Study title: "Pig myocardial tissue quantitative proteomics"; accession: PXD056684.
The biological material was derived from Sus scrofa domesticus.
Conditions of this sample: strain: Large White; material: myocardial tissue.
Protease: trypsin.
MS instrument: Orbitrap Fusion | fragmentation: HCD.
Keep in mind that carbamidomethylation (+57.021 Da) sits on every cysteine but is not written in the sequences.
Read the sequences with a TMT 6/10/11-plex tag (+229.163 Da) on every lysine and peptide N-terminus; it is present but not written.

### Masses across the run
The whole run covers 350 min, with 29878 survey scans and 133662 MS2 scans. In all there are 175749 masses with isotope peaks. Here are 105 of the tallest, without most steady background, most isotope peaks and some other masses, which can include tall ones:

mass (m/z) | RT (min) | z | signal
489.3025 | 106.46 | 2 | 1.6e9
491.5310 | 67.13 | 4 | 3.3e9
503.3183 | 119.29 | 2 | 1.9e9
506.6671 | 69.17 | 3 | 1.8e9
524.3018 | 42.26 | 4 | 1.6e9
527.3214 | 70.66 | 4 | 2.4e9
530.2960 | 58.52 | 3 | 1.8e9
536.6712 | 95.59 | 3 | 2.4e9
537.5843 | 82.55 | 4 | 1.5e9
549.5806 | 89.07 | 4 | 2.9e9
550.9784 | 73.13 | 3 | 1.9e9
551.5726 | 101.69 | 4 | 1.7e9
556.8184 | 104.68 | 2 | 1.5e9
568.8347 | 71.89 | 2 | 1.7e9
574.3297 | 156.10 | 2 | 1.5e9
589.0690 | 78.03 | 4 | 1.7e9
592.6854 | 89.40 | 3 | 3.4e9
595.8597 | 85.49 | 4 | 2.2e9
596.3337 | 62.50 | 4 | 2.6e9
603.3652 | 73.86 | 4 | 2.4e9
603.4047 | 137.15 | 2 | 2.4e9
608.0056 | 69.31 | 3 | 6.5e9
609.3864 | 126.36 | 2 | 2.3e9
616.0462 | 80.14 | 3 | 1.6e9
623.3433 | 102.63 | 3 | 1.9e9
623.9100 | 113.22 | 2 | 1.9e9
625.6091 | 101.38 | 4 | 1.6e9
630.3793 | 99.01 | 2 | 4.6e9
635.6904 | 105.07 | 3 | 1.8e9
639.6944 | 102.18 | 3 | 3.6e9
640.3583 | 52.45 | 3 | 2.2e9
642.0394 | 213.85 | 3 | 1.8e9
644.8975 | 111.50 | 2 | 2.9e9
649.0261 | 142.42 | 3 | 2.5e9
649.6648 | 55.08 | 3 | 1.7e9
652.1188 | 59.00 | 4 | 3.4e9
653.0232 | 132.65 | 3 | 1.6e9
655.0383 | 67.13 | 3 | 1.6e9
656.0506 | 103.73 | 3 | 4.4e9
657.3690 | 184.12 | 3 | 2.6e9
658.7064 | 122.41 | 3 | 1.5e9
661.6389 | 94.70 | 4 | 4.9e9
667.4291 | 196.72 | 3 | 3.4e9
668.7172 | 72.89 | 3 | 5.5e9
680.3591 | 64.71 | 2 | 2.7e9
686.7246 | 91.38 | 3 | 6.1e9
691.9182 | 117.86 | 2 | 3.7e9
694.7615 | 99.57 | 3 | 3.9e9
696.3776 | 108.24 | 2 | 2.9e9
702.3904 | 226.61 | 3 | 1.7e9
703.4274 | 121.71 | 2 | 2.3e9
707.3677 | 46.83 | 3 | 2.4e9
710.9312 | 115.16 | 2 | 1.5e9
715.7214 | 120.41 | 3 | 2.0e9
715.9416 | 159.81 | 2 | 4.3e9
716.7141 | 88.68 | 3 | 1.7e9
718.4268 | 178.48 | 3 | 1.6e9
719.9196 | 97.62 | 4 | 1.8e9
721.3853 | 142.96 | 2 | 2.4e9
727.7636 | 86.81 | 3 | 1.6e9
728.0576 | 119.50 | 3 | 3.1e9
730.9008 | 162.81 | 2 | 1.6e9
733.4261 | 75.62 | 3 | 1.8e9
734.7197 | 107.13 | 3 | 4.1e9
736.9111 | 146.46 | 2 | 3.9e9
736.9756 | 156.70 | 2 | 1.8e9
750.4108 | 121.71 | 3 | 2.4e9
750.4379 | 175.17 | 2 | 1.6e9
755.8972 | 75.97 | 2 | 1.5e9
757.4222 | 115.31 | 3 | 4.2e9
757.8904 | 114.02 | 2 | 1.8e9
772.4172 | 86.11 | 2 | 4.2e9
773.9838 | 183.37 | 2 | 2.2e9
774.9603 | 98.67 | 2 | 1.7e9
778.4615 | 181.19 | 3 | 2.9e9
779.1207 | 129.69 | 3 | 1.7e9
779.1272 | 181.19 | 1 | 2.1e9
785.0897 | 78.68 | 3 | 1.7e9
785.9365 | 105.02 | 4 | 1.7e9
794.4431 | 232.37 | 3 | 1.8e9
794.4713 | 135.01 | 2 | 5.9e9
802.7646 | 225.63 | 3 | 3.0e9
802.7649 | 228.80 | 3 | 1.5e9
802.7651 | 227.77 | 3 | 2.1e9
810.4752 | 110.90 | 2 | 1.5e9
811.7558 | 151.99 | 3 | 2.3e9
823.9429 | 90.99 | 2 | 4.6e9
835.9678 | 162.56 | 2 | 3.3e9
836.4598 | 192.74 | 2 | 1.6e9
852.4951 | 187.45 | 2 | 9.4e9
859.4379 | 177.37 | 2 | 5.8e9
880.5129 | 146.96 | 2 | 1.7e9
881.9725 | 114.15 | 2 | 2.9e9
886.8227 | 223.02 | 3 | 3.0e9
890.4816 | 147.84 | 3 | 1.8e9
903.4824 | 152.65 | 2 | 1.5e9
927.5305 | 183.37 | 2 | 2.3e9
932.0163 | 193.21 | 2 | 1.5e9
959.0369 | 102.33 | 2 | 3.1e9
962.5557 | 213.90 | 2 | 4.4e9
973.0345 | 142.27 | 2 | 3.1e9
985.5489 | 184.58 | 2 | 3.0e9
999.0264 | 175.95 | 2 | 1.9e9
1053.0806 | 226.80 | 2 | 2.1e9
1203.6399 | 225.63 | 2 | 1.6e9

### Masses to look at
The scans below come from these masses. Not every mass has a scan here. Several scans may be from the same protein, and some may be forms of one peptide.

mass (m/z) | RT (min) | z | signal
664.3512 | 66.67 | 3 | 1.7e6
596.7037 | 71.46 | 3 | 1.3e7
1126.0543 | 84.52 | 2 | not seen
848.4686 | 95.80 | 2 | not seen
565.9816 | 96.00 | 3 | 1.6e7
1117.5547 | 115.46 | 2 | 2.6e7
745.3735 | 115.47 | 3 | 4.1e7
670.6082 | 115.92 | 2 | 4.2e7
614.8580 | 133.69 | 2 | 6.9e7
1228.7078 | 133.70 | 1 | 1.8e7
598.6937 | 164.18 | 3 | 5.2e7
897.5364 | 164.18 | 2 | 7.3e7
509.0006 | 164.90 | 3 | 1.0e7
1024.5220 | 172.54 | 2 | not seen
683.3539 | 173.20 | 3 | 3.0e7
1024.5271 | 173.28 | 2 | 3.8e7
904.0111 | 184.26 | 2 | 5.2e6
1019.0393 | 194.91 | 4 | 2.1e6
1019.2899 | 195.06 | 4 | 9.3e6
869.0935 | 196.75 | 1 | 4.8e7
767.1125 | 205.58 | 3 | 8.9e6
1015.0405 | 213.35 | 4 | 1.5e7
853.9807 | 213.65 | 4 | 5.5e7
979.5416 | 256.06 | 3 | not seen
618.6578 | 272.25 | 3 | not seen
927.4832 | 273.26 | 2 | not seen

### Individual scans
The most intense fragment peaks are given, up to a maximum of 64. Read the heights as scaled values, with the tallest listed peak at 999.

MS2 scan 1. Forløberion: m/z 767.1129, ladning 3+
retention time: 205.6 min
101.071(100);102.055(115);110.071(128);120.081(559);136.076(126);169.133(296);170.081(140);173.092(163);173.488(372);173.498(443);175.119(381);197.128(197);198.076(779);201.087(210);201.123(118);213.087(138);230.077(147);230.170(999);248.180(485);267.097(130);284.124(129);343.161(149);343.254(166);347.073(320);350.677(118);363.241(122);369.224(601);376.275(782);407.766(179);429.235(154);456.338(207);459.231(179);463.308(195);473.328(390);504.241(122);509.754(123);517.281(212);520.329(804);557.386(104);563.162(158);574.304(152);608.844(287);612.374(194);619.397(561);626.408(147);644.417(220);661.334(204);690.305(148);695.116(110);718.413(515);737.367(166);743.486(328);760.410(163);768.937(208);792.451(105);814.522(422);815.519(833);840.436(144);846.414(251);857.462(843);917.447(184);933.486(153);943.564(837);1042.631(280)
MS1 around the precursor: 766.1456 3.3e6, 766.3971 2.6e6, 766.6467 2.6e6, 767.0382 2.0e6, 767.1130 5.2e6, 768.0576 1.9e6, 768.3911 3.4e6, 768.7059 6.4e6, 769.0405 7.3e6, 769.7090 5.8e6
Fragment ions:
m/z 102.055: imm E
m/z 230.170: cleaved tag
m/z 343.254: b1
m/z 376.275: y1
m/z 456.338: b2
m/z 463.308: y2
m/z 520.329: y3
m/z 557.386: b3
m/z 619.397: y4
m/z 626.408: b4-18
m/z 644.417: b4
m/z 743.486: b5
m/z 814.522: b6
m/z 815.519: y6
m/z 943.564: b7
m/z 1042.631: b8
ID: LITSVAEVVNNDPVVGSK
P(correct): 0.99
From: Alpha-1,4 glucan phosphorylase (A0A4X1SEW9)

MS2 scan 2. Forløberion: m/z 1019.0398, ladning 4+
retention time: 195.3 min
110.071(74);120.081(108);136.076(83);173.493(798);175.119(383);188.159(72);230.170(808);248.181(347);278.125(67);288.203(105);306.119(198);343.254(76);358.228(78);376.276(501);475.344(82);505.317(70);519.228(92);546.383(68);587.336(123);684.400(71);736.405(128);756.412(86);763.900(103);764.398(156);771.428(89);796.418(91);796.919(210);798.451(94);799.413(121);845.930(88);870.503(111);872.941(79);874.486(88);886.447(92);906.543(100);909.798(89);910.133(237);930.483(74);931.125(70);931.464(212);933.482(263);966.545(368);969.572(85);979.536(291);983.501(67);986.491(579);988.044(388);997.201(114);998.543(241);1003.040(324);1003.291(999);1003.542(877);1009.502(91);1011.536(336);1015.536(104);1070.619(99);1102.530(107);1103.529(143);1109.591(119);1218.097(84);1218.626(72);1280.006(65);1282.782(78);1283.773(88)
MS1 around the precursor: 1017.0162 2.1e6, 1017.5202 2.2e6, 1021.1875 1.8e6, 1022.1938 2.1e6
Fragment ions:
m/z 120.081: imm F
m/z 136.076: imm Y
m/z 175.119: y1
m/z 230.170: cleaved tag
m/z 358.228: b1
m/z 587.336: b3
m/z 771.428: y7
m/z 799.413: b5
m/z 870.503: y8
m/z 906.543: y15^2
m/z 931.125: b20^3
m/z 931.464: b20^3 isotope
m/z 969.572: y9
m/z 1003.040: prec-64^4
m/z 1003.291: prec-64^4 isotope
m/z 1003.542: prec-64^4 2nd isotope
m/z 1070.619: y10
m/z 1282.782: y12
ID: QQTPDRPSPNM[Oxidation]FYIDPEKGDIVTVVSPALLDR
P(correct): 0.90
From: Cadherin-13 (CDH13, A0A8D0JU15)

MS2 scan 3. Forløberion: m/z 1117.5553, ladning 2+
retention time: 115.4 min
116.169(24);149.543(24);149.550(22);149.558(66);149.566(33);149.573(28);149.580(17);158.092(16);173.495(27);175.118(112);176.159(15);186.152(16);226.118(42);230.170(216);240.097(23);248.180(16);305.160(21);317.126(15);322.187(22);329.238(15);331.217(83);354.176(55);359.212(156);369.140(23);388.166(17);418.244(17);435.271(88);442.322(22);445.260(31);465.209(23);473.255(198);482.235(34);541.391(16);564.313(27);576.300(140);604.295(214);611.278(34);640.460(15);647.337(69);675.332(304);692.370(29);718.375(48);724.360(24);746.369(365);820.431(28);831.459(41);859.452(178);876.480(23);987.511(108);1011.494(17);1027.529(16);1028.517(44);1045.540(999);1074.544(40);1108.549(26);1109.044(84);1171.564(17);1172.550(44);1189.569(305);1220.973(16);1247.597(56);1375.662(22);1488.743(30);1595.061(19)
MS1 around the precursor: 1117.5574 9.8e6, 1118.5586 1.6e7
Fragment ions:
m/z 158.092: y1-17
m/z 175.118: y1
m/z 226.118: internal PQ
m/z 230.170: cleaved tag
m/z 305.160: y2-17
m/z 317.126: internal NMA
m/z 322.187: y2
m/z 331.217: a1
m/z 354.176: internal PQQ
m/z 359.212: b1
m/z 388.166: internal NMAA
m/z 418.244: y3-17
m/z 435.271: y3
m/z 445.260: a2
m/z 473.255: b2
m/z 482.235: internal PQQQ
m/z 564.313: y4
m/z 576.300: a3
m/z 604.295: b3
m/z 611.278: internal PQQQE
m/z 647.337: a4
m/z 675.332: b4
m/z 692.370: y5
m/z 718.375: a5
m/z 724.360: internal PQQQEL
m/z 746.369: b5
m/z 820.431: y6
m/z 831.459: a6
m/z 859.452: b6
m/z 987.511: b7
m/z 1027.529: y8-18
m/z 1028.517: y8-17
m/z 1045.540: y8
m/z 1074.544: b8
m/z 1108.549: prec-18^2
m/z 1109.044: prec-17^2
m/z 1171.564: b9-18
m/z 1172.550: b9-17
m/z 1189.569: b9
m/z 1247.597: y10
m/z 1375.662: y11
m/z 1488.743: y12
ID: ENMAALQSDPQQQELFR
P(correct): 0.99
From: Very long-chain specific acyl-CoA dehydrogenase, mitochondrial (ACADVL, A0A0B8RTA8)

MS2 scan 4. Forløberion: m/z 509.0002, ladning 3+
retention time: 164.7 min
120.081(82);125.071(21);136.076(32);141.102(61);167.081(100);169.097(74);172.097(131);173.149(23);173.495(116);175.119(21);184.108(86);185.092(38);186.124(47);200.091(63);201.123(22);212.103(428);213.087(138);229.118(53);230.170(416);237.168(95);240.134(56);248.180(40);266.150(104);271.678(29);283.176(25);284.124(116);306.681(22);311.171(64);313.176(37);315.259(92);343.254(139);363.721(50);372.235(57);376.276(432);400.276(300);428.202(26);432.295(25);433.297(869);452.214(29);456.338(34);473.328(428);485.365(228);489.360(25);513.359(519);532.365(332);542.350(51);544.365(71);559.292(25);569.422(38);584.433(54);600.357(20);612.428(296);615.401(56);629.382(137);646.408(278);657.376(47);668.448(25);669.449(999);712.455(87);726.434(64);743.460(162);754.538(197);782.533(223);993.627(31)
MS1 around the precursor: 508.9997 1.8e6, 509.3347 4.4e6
Fragment ions:
m/z 184.108: internal PN-28
m/z 212.103: internal PN
m/z 230.170: cleaved tag
m/z 311.171: internal PNV
m/z 315.259: a1
m/z 343.254: b1
m/z 363.721: y5-17^2
m/z 372.235: y5^2
m/z 376.276: y1
m/z 400.276: b2
m/z 433.297: y2
m/z 485.365: a3
m/z 513.359: b3
m/z 532.365: y3
m/z 584.433: a4
m/z 612.428: b4
m/z 629.382: y4-17
m/z 646.408: y4
m/z 669.449: b5
m/z 726.434: y5-17
m/z 743.460: y5
m/z 754.538: a6
m/z 782.533: b6
m/z 993.627: b8
ID: IGIVGLPNVGK
P(correct): 0.99
From: Obg-like ATPase 1 (OLA1, A0A8D1BHG0)

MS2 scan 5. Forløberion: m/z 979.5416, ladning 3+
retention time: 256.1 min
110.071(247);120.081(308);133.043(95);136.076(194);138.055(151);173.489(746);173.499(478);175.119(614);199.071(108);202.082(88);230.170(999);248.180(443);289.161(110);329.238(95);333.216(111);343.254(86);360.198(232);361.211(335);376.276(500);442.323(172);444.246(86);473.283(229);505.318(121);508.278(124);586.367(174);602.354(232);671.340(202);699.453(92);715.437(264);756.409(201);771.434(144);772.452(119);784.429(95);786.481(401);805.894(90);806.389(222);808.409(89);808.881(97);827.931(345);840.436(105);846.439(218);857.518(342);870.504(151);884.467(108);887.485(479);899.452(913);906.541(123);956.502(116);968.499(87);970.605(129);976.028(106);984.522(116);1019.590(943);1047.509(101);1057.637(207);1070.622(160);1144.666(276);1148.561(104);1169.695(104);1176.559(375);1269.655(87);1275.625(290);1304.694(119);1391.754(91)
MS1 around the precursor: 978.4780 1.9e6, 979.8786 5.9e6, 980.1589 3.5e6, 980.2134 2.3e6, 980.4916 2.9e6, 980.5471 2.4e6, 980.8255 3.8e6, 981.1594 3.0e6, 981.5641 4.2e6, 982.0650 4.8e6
Relative to scan 2, this peptide measures about 1136.53 Da lighter. Shared peaks include that scan's y1, y7, y8, y10 and y15^2.
Fragment ions:
m/z 120.081: imm F
m/z 136.076: imm Y
m/z 175.119: y1
m/z 230.170: cleaved tag
m/z 333.216: a1
m/z 361.211: b1
m/z 508.278: b2
m/z 671.340: b3
m/z 756.409: internal PEKGD
m/z 771.434: y7
m/z 784.429: b4
m/z 827.931: b10^2
m/z 870.504: y8
m/z 884.467: b11^2
m/z 899.452: b5
m/z 906.541: y15^2
m/z 984.522: b13^2
m/z 1019.590: y17^2
m/z 1070.622: y10
m/z 1169.695: y11
ID: MFYIDPEKGDIVTVVSPALLDR
P(correct): 0.99
From: Cadherin-13 (CDH13, A0A8D0JU15)

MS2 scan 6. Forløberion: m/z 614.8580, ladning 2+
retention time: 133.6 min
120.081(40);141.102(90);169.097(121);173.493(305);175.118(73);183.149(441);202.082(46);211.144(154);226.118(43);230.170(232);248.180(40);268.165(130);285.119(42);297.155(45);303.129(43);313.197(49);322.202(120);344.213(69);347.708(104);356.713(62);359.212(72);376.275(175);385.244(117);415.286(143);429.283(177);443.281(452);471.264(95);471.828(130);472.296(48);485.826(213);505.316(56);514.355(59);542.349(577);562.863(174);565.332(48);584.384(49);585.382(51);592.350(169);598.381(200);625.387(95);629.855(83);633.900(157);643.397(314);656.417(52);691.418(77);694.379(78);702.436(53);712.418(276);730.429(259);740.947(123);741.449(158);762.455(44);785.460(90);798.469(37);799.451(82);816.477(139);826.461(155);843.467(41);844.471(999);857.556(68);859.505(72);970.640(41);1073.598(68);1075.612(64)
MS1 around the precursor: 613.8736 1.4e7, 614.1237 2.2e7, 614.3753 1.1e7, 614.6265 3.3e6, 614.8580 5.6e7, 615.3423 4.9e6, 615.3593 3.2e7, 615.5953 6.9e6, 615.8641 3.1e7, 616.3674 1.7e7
Fragment ions:
m/z 230.170: cleaved tag
m/z 268.165: internal PLG
m/z 285.119: internal TSN-18
m/z 303.129: internal TSN
m/z 344.213: b2
m/z 385.244: y4
m/z 415.286: a3
m/z 443.281: b3
m/z 514.355: a4
m/z 542.349: b4
m/z 625.387: b5-18
m/z 643.397: b5
m/z 702.436: a6
m/z 712.418: b6-18
m/z 730.429: b6
m/z 816.477: a7
m/z 826.461: b7-18
m/z 844.471: b7
ID: GGVVTSNPLGV
P(correct): 0.99
From: Very long-chain specific acyl-CoA dehydrogenase, mitochondrial (ACADVL, A0A0B8RTA8)

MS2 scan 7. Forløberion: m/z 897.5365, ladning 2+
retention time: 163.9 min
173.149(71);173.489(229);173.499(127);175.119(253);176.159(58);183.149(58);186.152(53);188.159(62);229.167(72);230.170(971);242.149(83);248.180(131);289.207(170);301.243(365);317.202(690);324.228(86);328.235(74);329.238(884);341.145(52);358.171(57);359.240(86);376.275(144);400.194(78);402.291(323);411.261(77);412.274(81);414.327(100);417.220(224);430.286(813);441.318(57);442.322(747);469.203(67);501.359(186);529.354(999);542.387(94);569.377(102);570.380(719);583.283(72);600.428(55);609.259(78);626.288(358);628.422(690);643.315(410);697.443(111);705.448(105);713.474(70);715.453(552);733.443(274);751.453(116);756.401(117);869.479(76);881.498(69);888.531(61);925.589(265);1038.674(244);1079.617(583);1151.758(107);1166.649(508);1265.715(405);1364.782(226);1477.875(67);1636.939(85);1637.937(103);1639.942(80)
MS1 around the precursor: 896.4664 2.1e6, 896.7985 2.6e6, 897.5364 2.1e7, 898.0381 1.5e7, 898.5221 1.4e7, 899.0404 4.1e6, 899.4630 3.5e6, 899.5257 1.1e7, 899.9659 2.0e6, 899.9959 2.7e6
Fragment ions:
m/z 175.119: y1
m/z 230.170: cleaved tag
m/z 289.207: a1
m/z 317.202: b1
m/z 324.228: internal PIL
m/z 341.145: internal PEN
m/z 400.194: y3-17
m/z 402.291: a2
m/z 411.261: internal SPIL
m/z 412.274: b2-18
m/z 417.220: y3
m/z 430.286: b2
m/z 469.203: internal PENQ
m/z 501.359: a3
m/z 529.354: b3
m/z 600.428: a4
m/z 626.288: y5-17
m/z 628.422: b4
m/z 643.315: y5
m/z 697.443: b5-18
m/z 715.453: b5
m/z 756.401: y6
m/z 869.479: y7
m/z 888.531: prec-18^2
m/z 925.589: b7
m/z 1038.674: b8
m/z 1079.617: y9
m/z 1151.758: b9
m/z 1166.649: y10
m/z 1265.715: y11
m/z 1364.782: y12
m/z 1477.875: y13
ID: SIVVSPILIPENQR
P(correct): 0.99
From: Cadherin-13 (CDH13, A0A8D0JU15)

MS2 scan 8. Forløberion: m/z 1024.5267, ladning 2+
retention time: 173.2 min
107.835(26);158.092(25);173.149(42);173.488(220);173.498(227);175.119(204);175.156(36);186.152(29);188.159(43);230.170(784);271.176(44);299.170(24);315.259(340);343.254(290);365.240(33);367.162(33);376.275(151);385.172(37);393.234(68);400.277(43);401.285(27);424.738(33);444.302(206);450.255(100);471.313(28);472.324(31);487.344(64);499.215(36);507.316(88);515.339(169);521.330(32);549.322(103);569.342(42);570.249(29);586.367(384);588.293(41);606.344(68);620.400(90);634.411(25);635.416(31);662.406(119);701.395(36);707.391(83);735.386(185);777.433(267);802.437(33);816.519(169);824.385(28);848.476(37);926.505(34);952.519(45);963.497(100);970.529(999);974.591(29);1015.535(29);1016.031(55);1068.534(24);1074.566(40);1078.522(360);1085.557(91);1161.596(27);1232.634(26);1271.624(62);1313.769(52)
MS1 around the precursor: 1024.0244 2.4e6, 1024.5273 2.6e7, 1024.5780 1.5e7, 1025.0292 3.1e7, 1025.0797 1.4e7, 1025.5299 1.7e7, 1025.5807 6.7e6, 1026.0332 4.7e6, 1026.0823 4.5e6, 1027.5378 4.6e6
Fragment ions:
m/z 158.092: y1-17
m/z 175.119: y1
m/z 230.170: cleaved tag
m/z 271.176: y2-17
m/z 299.170: internal NAL
m/z 315.259: a1
m/z 343.254: b1
m/z 385.172: internal DPAT
m/z 401.285: y3
m/z 444.302: b2
m/z 472.324: y4
m/z 487.344: a3
m/z 499.215: internal PATDN
m/z 515.339: b3
m/z 569.342: y5-17
m/z 570.249: internal PATDNA
m/z 586.367: y5
m/z 634.411: a4
m/z 662.406: b4
m/z 701.395: y6
m/z 777.433: b5
m/z 802.437: y7
m/z 848.476: b6
m/z 952.519: y9-18
m/z 963.497: b7
m/z 970.529: y9
m/z 1068.534: y10-17
m/z 1078.522: b8
m/z 1085.557: y10
m/z 1271.624: y12
ID: ITAFDADDPATDNALLR
P(correct): 0.99
From: Cadherin-13 (CDH13, A0A8D0JU15)
Looks chimeric with: YGVGEPLESAPVLMK (2+), giving y1 376.275, b2 450.255, y2 507.316, b3 549.322, b4 606.344, y3 620.400, b5 735.386, y5 816.519, y7 974.591, b8 1074.566, b9 1161.596, b10 1232.634, y10 1313.769

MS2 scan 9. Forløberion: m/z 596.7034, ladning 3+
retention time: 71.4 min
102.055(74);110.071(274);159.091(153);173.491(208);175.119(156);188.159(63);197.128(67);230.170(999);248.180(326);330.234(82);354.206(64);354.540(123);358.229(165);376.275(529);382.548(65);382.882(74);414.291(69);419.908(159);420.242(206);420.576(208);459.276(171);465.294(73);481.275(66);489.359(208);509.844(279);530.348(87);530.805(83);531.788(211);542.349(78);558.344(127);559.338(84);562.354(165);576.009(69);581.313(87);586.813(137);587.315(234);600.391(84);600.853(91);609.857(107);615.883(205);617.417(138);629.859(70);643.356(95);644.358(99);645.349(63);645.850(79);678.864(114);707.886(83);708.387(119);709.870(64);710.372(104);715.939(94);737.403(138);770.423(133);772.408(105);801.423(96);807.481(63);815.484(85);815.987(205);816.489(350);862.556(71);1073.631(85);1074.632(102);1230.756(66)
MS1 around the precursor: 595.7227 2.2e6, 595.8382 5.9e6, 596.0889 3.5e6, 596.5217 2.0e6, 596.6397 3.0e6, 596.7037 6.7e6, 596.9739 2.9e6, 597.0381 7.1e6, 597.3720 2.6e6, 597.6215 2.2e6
Fragment ions:
m/z 159.091: imm W
m/z 230.170: cleaved tag
m/z 330.234: a1
m/z 358.229: b1
m/z 376.275: y1
m/z 459.276: b2
m/z 509.844: y4^2
m/z 530.348: a3
m/z 558.344: b3
m/z 562.354: y2
m/z 615.883: y6^2
m/z 715.939: y8^2
m/z 770.423: b5
m/z 1230.756: y6
ID: QTVPDKVWK
P(correct): 0.99
From: Cadherin-13 (CDH13, A0A8D0JU15)

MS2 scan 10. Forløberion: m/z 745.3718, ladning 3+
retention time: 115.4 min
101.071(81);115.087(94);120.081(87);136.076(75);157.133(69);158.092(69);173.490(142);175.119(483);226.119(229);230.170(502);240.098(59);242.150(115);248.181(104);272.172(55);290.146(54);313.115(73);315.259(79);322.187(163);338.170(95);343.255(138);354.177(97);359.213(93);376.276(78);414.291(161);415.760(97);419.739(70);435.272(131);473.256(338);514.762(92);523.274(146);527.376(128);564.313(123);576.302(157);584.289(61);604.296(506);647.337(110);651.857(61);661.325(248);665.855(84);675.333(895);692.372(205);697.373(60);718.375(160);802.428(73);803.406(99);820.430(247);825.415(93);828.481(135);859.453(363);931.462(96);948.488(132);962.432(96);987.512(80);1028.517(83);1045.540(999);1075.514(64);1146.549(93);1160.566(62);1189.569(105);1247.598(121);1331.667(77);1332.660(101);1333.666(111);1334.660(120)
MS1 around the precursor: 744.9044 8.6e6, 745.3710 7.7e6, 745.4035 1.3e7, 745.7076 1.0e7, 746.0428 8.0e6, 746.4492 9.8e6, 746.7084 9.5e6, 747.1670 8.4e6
Same neutral mass as scan 3, in a different charge state and at about the same time. Shared peaks include scan 3's y1, y2, y3, y4, y5, y6, y8 and y10.
Fragment ions:
m/z 101.071: imm Q
m/z 120.081: imm F
m/z 158.092: y1-17
m/z 175.119: y1
m/z 226.119: internal PQ
m/z 230.170: cleaved tag
m/z 242.150: internal LQ
m/z 322.187: y2
m/z 354.177: internal PQQ
m/z 359.213: b1
m/z 435.272: y3
m/z 473.256: b2
m/z 514.762: y8-17^2
m/z 523.274: y8^2
m/z 564.313: y4
m/z 576.302: a3
m/z 604.296: b3
m/z 647.337: a4
m/z 675.333: b4
m/z 692.372: y5
m/z 803.406: y6-17
m/z 820.430: y6
m/z 859.453: b6
m/z 931.462: y7-17
m/z 948.488: y7
m/z 987.512: b7
m/z 1028.517: y8-17
m/z 1045.540: y8
m/z 1160.566: y9
m/z 1189.569: b9
m/z 1247.598: y10
ID: ENMAALQSDPQQQELFR
P(correct): 0.99
From: Very long-chain specific acyl-CoA dehydrogenase, mitochondrial (ACADVL, A0A0B8RTA8)

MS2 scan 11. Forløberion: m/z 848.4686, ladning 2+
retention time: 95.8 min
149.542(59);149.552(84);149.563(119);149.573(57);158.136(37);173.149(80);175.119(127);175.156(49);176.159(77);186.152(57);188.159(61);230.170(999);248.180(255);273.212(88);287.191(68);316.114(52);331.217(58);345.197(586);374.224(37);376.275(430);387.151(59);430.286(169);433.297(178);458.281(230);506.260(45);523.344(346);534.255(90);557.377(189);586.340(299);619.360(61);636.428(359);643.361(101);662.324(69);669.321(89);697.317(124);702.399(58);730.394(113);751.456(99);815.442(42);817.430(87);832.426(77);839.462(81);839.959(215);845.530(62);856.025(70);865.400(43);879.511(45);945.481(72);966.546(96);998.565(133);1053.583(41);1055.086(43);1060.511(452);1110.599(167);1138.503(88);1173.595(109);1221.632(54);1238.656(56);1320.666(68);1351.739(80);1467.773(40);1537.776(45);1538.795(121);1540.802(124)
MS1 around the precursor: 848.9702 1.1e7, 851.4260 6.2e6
Fragment ions:
m/z 230.170: cleaved tag
m/z 345.197: b1
m/z 376.275: y1
m/z 430.286: a2
m/z 458.281: b2
m/z 523.344: y2
m/z 586.340: b3
m/z 636.428: y3
m/z 643.361: b4
m/z 702.399: a5
m/z 730.394: b5
m/z 751.456: y4
m/z 817.430: b6
m/z 839.462: prec-18^2
m/z 839.959: prec-17^2
m/z 879.511: y5
m/z 945.481: b7
m/z 966.546: y6
m/z 1053.583: y7
m/z 1060.511: b8
m/z 1110.599: y8
m/z 1173.595: b9
m/z 1221.632: y9-17
m/z 1238.656: y9
m/z 1320.666: b10
m/z 1351.739: y10
ID: DIQGSSQDIFK
P(correct): 0.99
From: Cadherin-13 (CDH13, A0A8D0JU15)
Looks chimeric with: GSCYPATGDLLVGR (2+), giving y1 175.119, b2 374.224, b3 534.255, y5 557.377, b4 697.317, y10 998.565, b9 1138.503

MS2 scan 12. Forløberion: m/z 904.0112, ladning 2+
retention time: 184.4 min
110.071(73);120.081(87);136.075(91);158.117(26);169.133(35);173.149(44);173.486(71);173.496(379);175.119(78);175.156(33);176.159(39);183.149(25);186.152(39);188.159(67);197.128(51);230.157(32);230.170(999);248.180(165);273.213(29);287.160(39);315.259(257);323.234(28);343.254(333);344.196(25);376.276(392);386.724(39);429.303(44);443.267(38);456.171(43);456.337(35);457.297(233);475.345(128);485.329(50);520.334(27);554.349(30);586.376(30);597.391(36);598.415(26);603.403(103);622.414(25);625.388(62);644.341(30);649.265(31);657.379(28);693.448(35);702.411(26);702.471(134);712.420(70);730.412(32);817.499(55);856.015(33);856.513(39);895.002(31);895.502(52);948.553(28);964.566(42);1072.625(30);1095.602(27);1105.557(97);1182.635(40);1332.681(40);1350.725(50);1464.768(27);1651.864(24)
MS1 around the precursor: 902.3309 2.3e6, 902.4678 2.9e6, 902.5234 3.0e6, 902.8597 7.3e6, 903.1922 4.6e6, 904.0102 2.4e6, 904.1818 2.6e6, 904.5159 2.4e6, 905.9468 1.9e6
Fragment ions:
m/z 120.081: imm F
m/z 230.170: cleaved tag
m/z 315.259: a1
m/z 343.254: b1
m/z 376.276: y1
m/z 429.303: a2
m/z 457.297: b2
m/z 475.345: y2
m/z 554.349: b3
m/z 586.376: y3-17
m/z 597.391: a4
m/z 603.403: y3
m/z 625.388: b4
m/z 649.265: internal PASMFD
m/z 702.471: y4
m/z 712.420: b5
m/z 817.499: y5
m/z 895.002: prec-18^2
m/z 895.502: prec-17^2
m/z 964.566: y6
m/z 1095.602: y7
m/z 1105.557: b8
m/z 1182.635: y8
m/z 1332.681: b10
m/z 1350.725: y10
m/z 1464.768: y11
ID: INPASMFDVQVK
P(correct): 0.99
From: Alpha-1,4 glucan phosphorylase (A0A4X1SEW9)

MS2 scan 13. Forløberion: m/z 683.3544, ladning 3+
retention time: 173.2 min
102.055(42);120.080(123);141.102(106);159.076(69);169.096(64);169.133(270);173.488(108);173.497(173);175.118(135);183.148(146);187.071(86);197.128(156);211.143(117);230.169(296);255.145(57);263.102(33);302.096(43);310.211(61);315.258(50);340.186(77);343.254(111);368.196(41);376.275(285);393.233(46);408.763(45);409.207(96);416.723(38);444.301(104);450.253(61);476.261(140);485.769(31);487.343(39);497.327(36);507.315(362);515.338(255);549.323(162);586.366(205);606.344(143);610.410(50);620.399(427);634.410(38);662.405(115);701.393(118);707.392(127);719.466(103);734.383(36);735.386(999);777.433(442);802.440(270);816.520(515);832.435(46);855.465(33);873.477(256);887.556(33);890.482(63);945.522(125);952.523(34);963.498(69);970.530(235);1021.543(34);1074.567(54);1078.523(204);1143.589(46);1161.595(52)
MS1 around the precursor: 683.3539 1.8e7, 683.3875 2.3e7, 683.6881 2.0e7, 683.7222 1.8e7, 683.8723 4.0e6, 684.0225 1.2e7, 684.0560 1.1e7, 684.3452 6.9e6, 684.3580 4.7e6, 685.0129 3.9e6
Same neutral mass as scan 8, at another charge and at about the same time. Recurring here: that scan's b5, b7, b8, y1, y5, y6, y7 and y9.
Fragment ions:
m/z 120.080: imm F
m/z 175.118: y1
m/z 230.169: cleaved tag
m/z 302.096: internal DAD
m/z 315.258: a1
m/z 343.254: b1
m/z 444.301: b2
m/z 485.769: y9^2
m/z 487.343: a3
m/z 497.327: b3-18
m/z 515.338: b3
m/z 586.366: y5
m/z 634.410: a4
m/z 662.405: b4
m/z 701.393: y6
m/z 777.433: b5
m/z 802.440: y7
m/z 855.465: y8-18
m/z 873.477: y8
m/z 952.523: y9-18
m/z 963.498: b7
m/z 970.530: y9
m/z 1078.523: b8
ID: ITAFDADDPATDNALLR
P(correct): 0.99
From: Cadherin-13 (CDH13, A0A8D0JU15)
Looks chimeric with: YGVGEPLESAPVLMK (3+), giving y1 376.275, b2 450.253, y2 507.315, b3 549.323, b4 606.344, y3 620.399, y4 719.466, b5 735.386, y5 816.520, b6 832.435, y6 887.556, b7 945.522, b8 1074.567, b9 1161.595

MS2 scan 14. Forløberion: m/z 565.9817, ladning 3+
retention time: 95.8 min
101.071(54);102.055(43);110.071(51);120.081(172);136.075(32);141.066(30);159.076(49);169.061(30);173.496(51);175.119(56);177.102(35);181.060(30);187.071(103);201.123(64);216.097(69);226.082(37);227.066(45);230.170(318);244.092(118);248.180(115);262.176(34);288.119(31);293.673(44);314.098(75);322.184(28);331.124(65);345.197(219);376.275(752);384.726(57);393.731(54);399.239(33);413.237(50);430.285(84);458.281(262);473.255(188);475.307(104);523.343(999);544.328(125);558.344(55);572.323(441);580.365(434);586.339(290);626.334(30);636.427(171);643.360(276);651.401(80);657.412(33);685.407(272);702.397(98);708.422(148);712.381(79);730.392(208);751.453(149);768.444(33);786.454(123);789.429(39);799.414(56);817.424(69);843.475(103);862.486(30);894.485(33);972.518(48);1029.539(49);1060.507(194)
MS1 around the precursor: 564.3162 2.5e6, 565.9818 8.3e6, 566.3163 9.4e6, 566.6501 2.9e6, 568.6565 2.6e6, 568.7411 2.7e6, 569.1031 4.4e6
The same neutral mass as scan 11, at another charge and at about the same time. Shared peaks include that scan's b4, b5, b6, b8, y1, y2, y3 and y4.
Fragment ions:
m/z 101.071: imm Q
m/z 120.081: imm F
m/z 216.097: internal SQ
m/z 230.170: cleaved tag
m/z 244.092: internal QD
m/z 262.176: y2^2
m/z 331.124: internal SQD
m/z 345.197: b1
m/z 376.275: y1
m/z 430.285: a2
m/z 458.281: b2
m/z 523.343: y2
m/z 558.344: a3
m/z 586.339: b3
m/z 626.334: b4-17
m/z 636.427: y3
m/z 643.360: b4
m/z 702.397: a5
m/z 712.381: b5-18
m/z 730.392: b5
m/z 751.453: y4
m/z 789.429: a6
m/z 799.414: b6-18
m/z 817.424: b6
m/z 862.486: y5-17
m/z 1060.507: b8
ID: DIQGSSQDIFK
P(correct): 0.99
From: Cadherin-13 (CDH13, A0A8D0JU15)

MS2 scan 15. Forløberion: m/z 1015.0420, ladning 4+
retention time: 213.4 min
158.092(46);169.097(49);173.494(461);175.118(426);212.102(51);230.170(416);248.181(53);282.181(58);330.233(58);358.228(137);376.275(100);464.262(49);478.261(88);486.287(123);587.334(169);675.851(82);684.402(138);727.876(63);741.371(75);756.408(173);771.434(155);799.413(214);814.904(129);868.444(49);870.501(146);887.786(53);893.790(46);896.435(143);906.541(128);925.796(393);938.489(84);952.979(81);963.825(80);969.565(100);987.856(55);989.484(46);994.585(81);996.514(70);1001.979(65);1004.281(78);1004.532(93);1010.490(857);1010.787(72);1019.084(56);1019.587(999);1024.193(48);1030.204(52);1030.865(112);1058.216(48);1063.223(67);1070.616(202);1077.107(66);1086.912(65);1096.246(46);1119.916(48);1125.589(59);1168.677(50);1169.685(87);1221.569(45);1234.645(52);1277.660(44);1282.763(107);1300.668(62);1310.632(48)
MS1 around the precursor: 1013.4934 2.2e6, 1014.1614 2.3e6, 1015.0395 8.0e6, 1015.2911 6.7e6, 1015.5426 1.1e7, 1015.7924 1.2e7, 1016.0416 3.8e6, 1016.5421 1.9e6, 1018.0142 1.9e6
Compared with scan 2, this peptide measures about 15.99 Da lighter. The peaks in common include scan 2's b5, y1, y7, y8, y9, y10, y12 and y15^2. Shifted by that mass, divided by the ion's charge: that scan's b20^3 to 925.796.
Fragment ions:
m/z 158.092: y1-17
m/z 169.097: internal PA
m/z 175.118: y1
m/z 212.102: internal PN
m/z 230.170: cleaved tag
m/z 282.181: internal PAL
m/z 330.233: a1
m/z 358.228: b1
m/z 478.261: b6^2
m/z 486.287: b2
m/z 587.334: b3
m/z 675.851: b10^2
m/z 684.402: y6
m/z 741.371: b11^2
m/z 756.408: internal PEKGD
m/z 771.434: y7
m/z 799.413: b5
m/z 814.904: b12^2
m/z 868.444: b18^3
m/z 870.501: y8
m/z 896.435: b13^2
m/z 906.541: y15^2
m/z 925.796: b20^3
m/z 938.489: b6-17
m/z 952.979: b14^2
m/z 969.565: y9
m/z 996.514: b22^3
m/z 1001.979: b15-17^2
m/z 1010.490: b15^2
m/z 1010.787: prec-17^4
m/z 1019.587: y17^2
m/z 1030.204: b23^3
m/z 1063.223: b24^3
m/z 1070.616: y10
m/z 1077.107: y18^2
m/z 1086.912: y27^3
m/z 1096.246: b25^3
m/z 1169.685: y11
m/z 1282.763: y12
ID: QQTPDRPSPNMFYIDPEKGDIVTVVSPALLDR
P(correct): 0.99
From: Cadherin-13 (CDH13, A0A8D0JU15)

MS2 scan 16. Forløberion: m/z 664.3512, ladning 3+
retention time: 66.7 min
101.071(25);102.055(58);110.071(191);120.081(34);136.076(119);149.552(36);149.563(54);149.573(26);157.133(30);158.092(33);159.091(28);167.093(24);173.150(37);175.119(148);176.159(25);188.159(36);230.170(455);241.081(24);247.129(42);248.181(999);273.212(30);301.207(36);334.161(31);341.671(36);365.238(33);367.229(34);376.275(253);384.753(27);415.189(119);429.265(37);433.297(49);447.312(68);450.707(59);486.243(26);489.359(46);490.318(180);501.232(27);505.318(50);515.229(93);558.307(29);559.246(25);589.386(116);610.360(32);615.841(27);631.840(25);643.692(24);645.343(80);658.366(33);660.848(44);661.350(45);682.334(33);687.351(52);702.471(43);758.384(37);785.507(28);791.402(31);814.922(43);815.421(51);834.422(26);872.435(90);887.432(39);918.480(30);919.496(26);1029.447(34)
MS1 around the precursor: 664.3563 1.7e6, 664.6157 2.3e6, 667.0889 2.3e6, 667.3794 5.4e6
Fragment ions:
m/z 102.055: imm E
m/z 110.071: imm H
m/z 230.170: cleaved tag
m/z 341.671: b4^2
m/z 367.229: b1
m/z 376.275: y1
m/z 415.189: b5^2
m/z 433.297: y2
m/z 450.707: b6^2
m/z 490.318: y3
m/z 515.229: b7^2
m/z 589.386: y4
m/z 682.334: b4
m/z 702.471: y5
m/z 785.507: y6-64
m/z 1029.447: b7
ID: HAEDM[Oxidation]AELM[Oxidation]IVGGK
P(correct): 0.99
From: Cadherin-13 (CDH13, A0A8D0JU15)

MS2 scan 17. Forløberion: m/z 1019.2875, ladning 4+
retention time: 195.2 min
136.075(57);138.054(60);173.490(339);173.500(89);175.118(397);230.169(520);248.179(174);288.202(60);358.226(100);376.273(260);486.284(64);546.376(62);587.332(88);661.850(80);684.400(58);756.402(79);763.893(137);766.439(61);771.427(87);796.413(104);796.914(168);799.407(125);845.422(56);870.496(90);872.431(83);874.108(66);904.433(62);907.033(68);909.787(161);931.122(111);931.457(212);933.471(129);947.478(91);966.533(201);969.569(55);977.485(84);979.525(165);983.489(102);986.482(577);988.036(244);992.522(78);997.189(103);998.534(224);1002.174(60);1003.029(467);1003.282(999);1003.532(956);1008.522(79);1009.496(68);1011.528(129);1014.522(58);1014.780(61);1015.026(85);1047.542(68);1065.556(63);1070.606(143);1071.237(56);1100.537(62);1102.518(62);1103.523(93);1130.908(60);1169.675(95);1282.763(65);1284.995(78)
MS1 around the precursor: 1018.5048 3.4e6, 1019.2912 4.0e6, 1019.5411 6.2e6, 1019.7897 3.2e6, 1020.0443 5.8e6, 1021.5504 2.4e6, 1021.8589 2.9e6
Fragment ions:
m/z 136.075: imm Y
m/z 175.118: y1
m/z 230.169: cleaved tag
m/z 358.226: b1
m/z 486.284: b2
m/z 587.332: b3
m/z 684.400: y6
m/z 771.427: y7
m/z 799.407: b5
m/z 870.496: y8
m/z 904.433: b13^2
m/z 931.122: b20^3
m/z 931.457: b20^3 isotope
m/z 969.569: y9
m/z 1003.029: prec-64^4
m/z 1003.282: prec-64^4 isotope
m/z 1003.532: prec-64^4 2nd isotope
m/z 1014.522: prec-18^4
m/z 1014.780: prec-17^4
m/z 1015.026: prec-17^4 isotope
m/z 1070.606: y10
m/z 1169.675: y11
m/z 1282.763: y12
ID: QQTPDRPSPNM[Oxidation]FYIDPEKGDIVTVVSPALLDR picked at isotope +1
P(correct): 0.70
Also possible: QQTPDRPSPN[Deamidated]M[Oxidation]FYIDPEKGDIVTVVSPALLDR, probability 0.05
A deamidated peptide is hard to tell from a heavier isotope of the unmodified one.
From: Cadherin-13 (CDH13, A0A8D0JU15), if the peptide is right

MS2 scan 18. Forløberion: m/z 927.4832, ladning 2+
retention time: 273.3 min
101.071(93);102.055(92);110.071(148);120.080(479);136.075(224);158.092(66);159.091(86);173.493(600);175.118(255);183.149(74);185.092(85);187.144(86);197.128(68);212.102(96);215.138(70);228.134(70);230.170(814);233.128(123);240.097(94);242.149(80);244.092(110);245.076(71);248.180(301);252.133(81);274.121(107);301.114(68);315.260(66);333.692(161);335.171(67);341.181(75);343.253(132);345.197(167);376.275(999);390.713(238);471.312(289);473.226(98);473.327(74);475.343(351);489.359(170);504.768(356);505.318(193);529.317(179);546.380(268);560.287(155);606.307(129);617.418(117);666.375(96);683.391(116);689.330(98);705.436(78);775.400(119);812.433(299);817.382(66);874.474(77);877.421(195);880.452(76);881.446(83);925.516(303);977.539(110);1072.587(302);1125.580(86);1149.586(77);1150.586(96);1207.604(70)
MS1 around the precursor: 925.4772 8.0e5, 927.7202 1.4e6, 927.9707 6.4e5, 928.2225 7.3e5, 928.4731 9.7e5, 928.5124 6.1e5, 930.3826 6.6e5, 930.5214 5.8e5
Fragment ions:
m/z 101.071: imm Q
m/z 120.080: imm F
m/z 136.075: imm Y
m/z 158.092: y1-17
m/z 175.118: y1
m/z 230.170: cleaved tag
m/z 345.197: b1
m/z 606.307: b3
m/z 877.421: b6
m/z 977.539: y8
m/z 1149.586: y10
m/z 1150.586: y10 isotope
ID: DFNVGDYIQAVLDR
P(correct): 0.90
From: Alpha-1,4 glucan phosphorylase (A0A4X1SEW9)

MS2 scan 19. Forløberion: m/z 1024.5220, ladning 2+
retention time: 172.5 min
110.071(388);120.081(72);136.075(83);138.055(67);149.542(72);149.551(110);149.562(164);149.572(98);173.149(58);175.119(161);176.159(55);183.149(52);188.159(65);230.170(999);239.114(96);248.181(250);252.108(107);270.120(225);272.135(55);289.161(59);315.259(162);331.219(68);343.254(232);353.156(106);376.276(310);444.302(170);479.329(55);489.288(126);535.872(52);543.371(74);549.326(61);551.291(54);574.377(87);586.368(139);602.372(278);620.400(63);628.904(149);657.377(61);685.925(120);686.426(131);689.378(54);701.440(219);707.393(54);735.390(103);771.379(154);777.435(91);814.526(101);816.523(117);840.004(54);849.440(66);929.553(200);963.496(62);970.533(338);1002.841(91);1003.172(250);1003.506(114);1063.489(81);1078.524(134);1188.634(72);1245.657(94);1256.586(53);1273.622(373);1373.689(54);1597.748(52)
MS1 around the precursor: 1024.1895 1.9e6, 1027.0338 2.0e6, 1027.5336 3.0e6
Same precursor as scan 8. The peaks in common include scan 8's b1, b2, b5, b7, b8, y1, y5 and y9.
Fragment ions:
m/z 120.081: imm F
m/z 175.119: y1
m/z 230.170: cleaved tag
m/z 315.259: a1
m/z 343.254: b1
m/z 444.302: b2
m/z 586.368: y5
m/z 777.435: b5
m/z 963.496: b7
m/z 970.533: y9
m/z 1078.524: b8
ID: ITAFDADDPATDNALLR
P(correct): 0.90
From: Cadherin-13 (CDH13, A0A8D0JU15)
Looks chimeric with: YGVGEPLESAPVLMK (2+), giving y1 376.276, b3 549.326, y3 620.400, b5 735.390, y5 816.523

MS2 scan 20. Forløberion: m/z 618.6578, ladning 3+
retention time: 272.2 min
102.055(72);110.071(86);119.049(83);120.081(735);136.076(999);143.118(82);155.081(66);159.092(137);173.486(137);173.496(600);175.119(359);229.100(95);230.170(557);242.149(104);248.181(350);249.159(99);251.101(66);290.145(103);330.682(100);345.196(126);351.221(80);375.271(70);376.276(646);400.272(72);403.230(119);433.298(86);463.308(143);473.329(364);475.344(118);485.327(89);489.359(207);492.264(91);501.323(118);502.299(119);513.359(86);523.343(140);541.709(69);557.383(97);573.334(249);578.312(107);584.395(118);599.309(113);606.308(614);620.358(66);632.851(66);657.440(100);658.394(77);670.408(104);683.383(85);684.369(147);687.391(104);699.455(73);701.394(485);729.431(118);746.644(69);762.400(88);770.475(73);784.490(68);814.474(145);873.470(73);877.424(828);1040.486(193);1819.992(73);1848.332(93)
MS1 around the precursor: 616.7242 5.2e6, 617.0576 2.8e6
Same neutral mass as scan 18, at another charge. Recurring here: that scan's b1, b3, b6 and y1.
Fragment ions:
m/z 120.081: imm F
m/z 136.076: imm Y
m/z 175.119: y1
m/z 230.170: cleaved tag
m/z 242.149: internal IQ
m/z 290.145: y2
m/z 345.196: b1
m/z 403.230: y3
m/z 492.264: b2
m/z 502.299: y4
m/z 573.334: y5
m/z 578.312: a3
m/z 606.308: b3
m/z 683.383: y6-18
m/z 684.369: y6-17
m/z 701.394: y6
m/z 762.400: b5
m/z 814.474: y7
m/z 877.424: b6
m/z 1040.486: b7
ID: DFNVGDYIQAVLDR
P(correct): 0.99
From: Alpha-1,4 glucan phosphorylase (A0A4X1SEW9)

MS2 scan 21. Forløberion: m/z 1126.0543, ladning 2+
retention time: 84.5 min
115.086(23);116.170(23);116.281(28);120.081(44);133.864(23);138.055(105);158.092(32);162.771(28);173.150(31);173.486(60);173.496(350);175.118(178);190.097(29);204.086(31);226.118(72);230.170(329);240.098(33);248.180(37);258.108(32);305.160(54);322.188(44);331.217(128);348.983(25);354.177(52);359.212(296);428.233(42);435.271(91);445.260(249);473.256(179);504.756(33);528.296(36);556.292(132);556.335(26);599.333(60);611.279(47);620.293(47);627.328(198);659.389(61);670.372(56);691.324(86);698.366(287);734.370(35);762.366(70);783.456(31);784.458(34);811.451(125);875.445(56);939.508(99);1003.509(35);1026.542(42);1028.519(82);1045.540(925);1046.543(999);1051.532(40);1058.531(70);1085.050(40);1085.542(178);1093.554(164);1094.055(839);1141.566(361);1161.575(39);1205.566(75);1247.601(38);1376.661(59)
Fragment ions:
m/z 120.081: imm F
m/z 158.092: y1-17
m/z 175.118: y1
m/z 230.170: cleaved tag
m/z 305.160: y2-17
m/z 322.188: y2
m/z 331.217: a1
m/z 354.177: internal PQQ
m/z 359.212: b1
m/z 435.271: y3
m/z 445.260: a2
m/z 473.256: b2
m/z 556.292: b3-64
m/z 611.279: internal PQQQE
m/z 620.293: b3
m/z 627.328: b4-64
m/z 691.324: b4
m/z 698.366: b5-64
m/z 734.370: a5
m/z 762.366: b5
m/z 811.451: b6-64
m/z 875.445: b6
m/z 939.508: b7-64
m/z 1003.509: b7
m/z 1026.542: b8-64
m/z 1028.519: y8-17
m/z 1045.540: y8
m/z 1046.543: y8 isotope
m/z 1093.554: prec-64^2
m/z 1094.055: prec-64^2 isotope
m/z 1141.566: b9-64
m/z 1205.566: b9
m/z 1247.601: y10
ID: ENM[Oxidation]AALQSDPQQQELFR picked at isotope +1
P(correct): 0.99
From: Very long-chain specific acyl-CoA dehydrogenase, mitochondrial (ACADVL, A0A0B8RTA8)

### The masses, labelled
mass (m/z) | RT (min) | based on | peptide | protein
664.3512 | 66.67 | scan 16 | HAEDM[Oxidation]AELM[Oxidation]IVGGK | CDH13
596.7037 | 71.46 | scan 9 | QTVPDKVWK | CDH13
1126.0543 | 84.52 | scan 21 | ENM[Oxidation]AALQSDPQQQELFR picked at isotope +1 | ACADVL
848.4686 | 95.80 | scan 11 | DIQGSSQDIFK | CDH13
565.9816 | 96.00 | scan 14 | DIQGSSQDIFK | CDH13
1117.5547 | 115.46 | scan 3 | ENMAALQSDPQQQELFR | ACADVL
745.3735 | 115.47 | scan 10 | ENMAALQSDPQQQELFR | ACADVL
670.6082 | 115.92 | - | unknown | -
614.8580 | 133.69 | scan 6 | GGVVTSNPLGV | ACADVL
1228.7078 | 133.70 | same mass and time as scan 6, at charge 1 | GGVVTSNPLGV | ACADVL
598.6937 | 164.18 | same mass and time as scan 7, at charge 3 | SIVVSPILIPENQR | CDH13
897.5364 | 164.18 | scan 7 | SIVVSPILIPENQR | CDH13
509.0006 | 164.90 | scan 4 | IGIVGLPNVGK | OLA1
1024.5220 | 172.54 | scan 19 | ITAFDADDPATDNALLR | CDH13
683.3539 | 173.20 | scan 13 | ITAFDADDPATDNALLR | CDH13
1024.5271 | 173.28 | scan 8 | ITAFDADDPATDNALLR | CDH13
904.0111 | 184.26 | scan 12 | INPASMFDVQVK | Alpha-1,4 glucan phosphorylase (A0A4X1SEW9)
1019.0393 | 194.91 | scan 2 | QQTPDRPSPNM[Oxidation]FYIDPEKGDIVTVVSPALLDR | CDH13
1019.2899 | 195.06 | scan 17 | QQTPDRPSPNM[Oxidation]FYIDPEKGDIVTVVSPALLDR picked at isotope +1 (uncertain) | CDH13, if the peptide is right
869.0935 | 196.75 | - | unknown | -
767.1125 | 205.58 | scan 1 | LITSVAEVVNNDPVVGSK | Alpha-1,4 glucan phosphorylase (A0A4X1SEW9)
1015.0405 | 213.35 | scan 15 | QQTPDRPSPNMFYIDPEKGDIVTVVSPALLDR | CDH13
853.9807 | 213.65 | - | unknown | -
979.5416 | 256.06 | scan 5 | MFYIDPEKGDIVTVVSPALLDR | CDH13
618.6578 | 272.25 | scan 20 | DFNVGDYIQAVLDR | Alpha-1,4 glucan phosphorylase (A0A4X1SEW9)
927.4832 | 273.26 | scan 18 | DFNVGDYIQAVLDR | Alpha-1,4 glucan phosphorylase (A0A4X1SEW9)

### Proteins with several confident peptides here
- Scans 1, 12, 18 and 20: 3 peptides of Alpha-1,4 glucan phosphorylase (A0A4X1SEW9). These scans cover residues 257-270, 558-569 and 623-640 of its 888 residues.
- Scans 2, 5, 7, 8, 9, 11, 13, 14, 15, 16 and 19: 7 peptides of Cadherin-13 (CDH13, A0A8D0JU15). These scans cover residues 113-137, 150-163, 278-294, 299-330 and 636-644 of its 771 residues. Scan 17 may belong here too.
- Scans 3, 6, 10 and 21: 2 peptides of Very long-chain specific acyl-CoA dehydrogenase, mitochondrial (ACADVL, A0A0B8RTA8). These scans cover residues 613-629 and 642-652 of its 652 residues.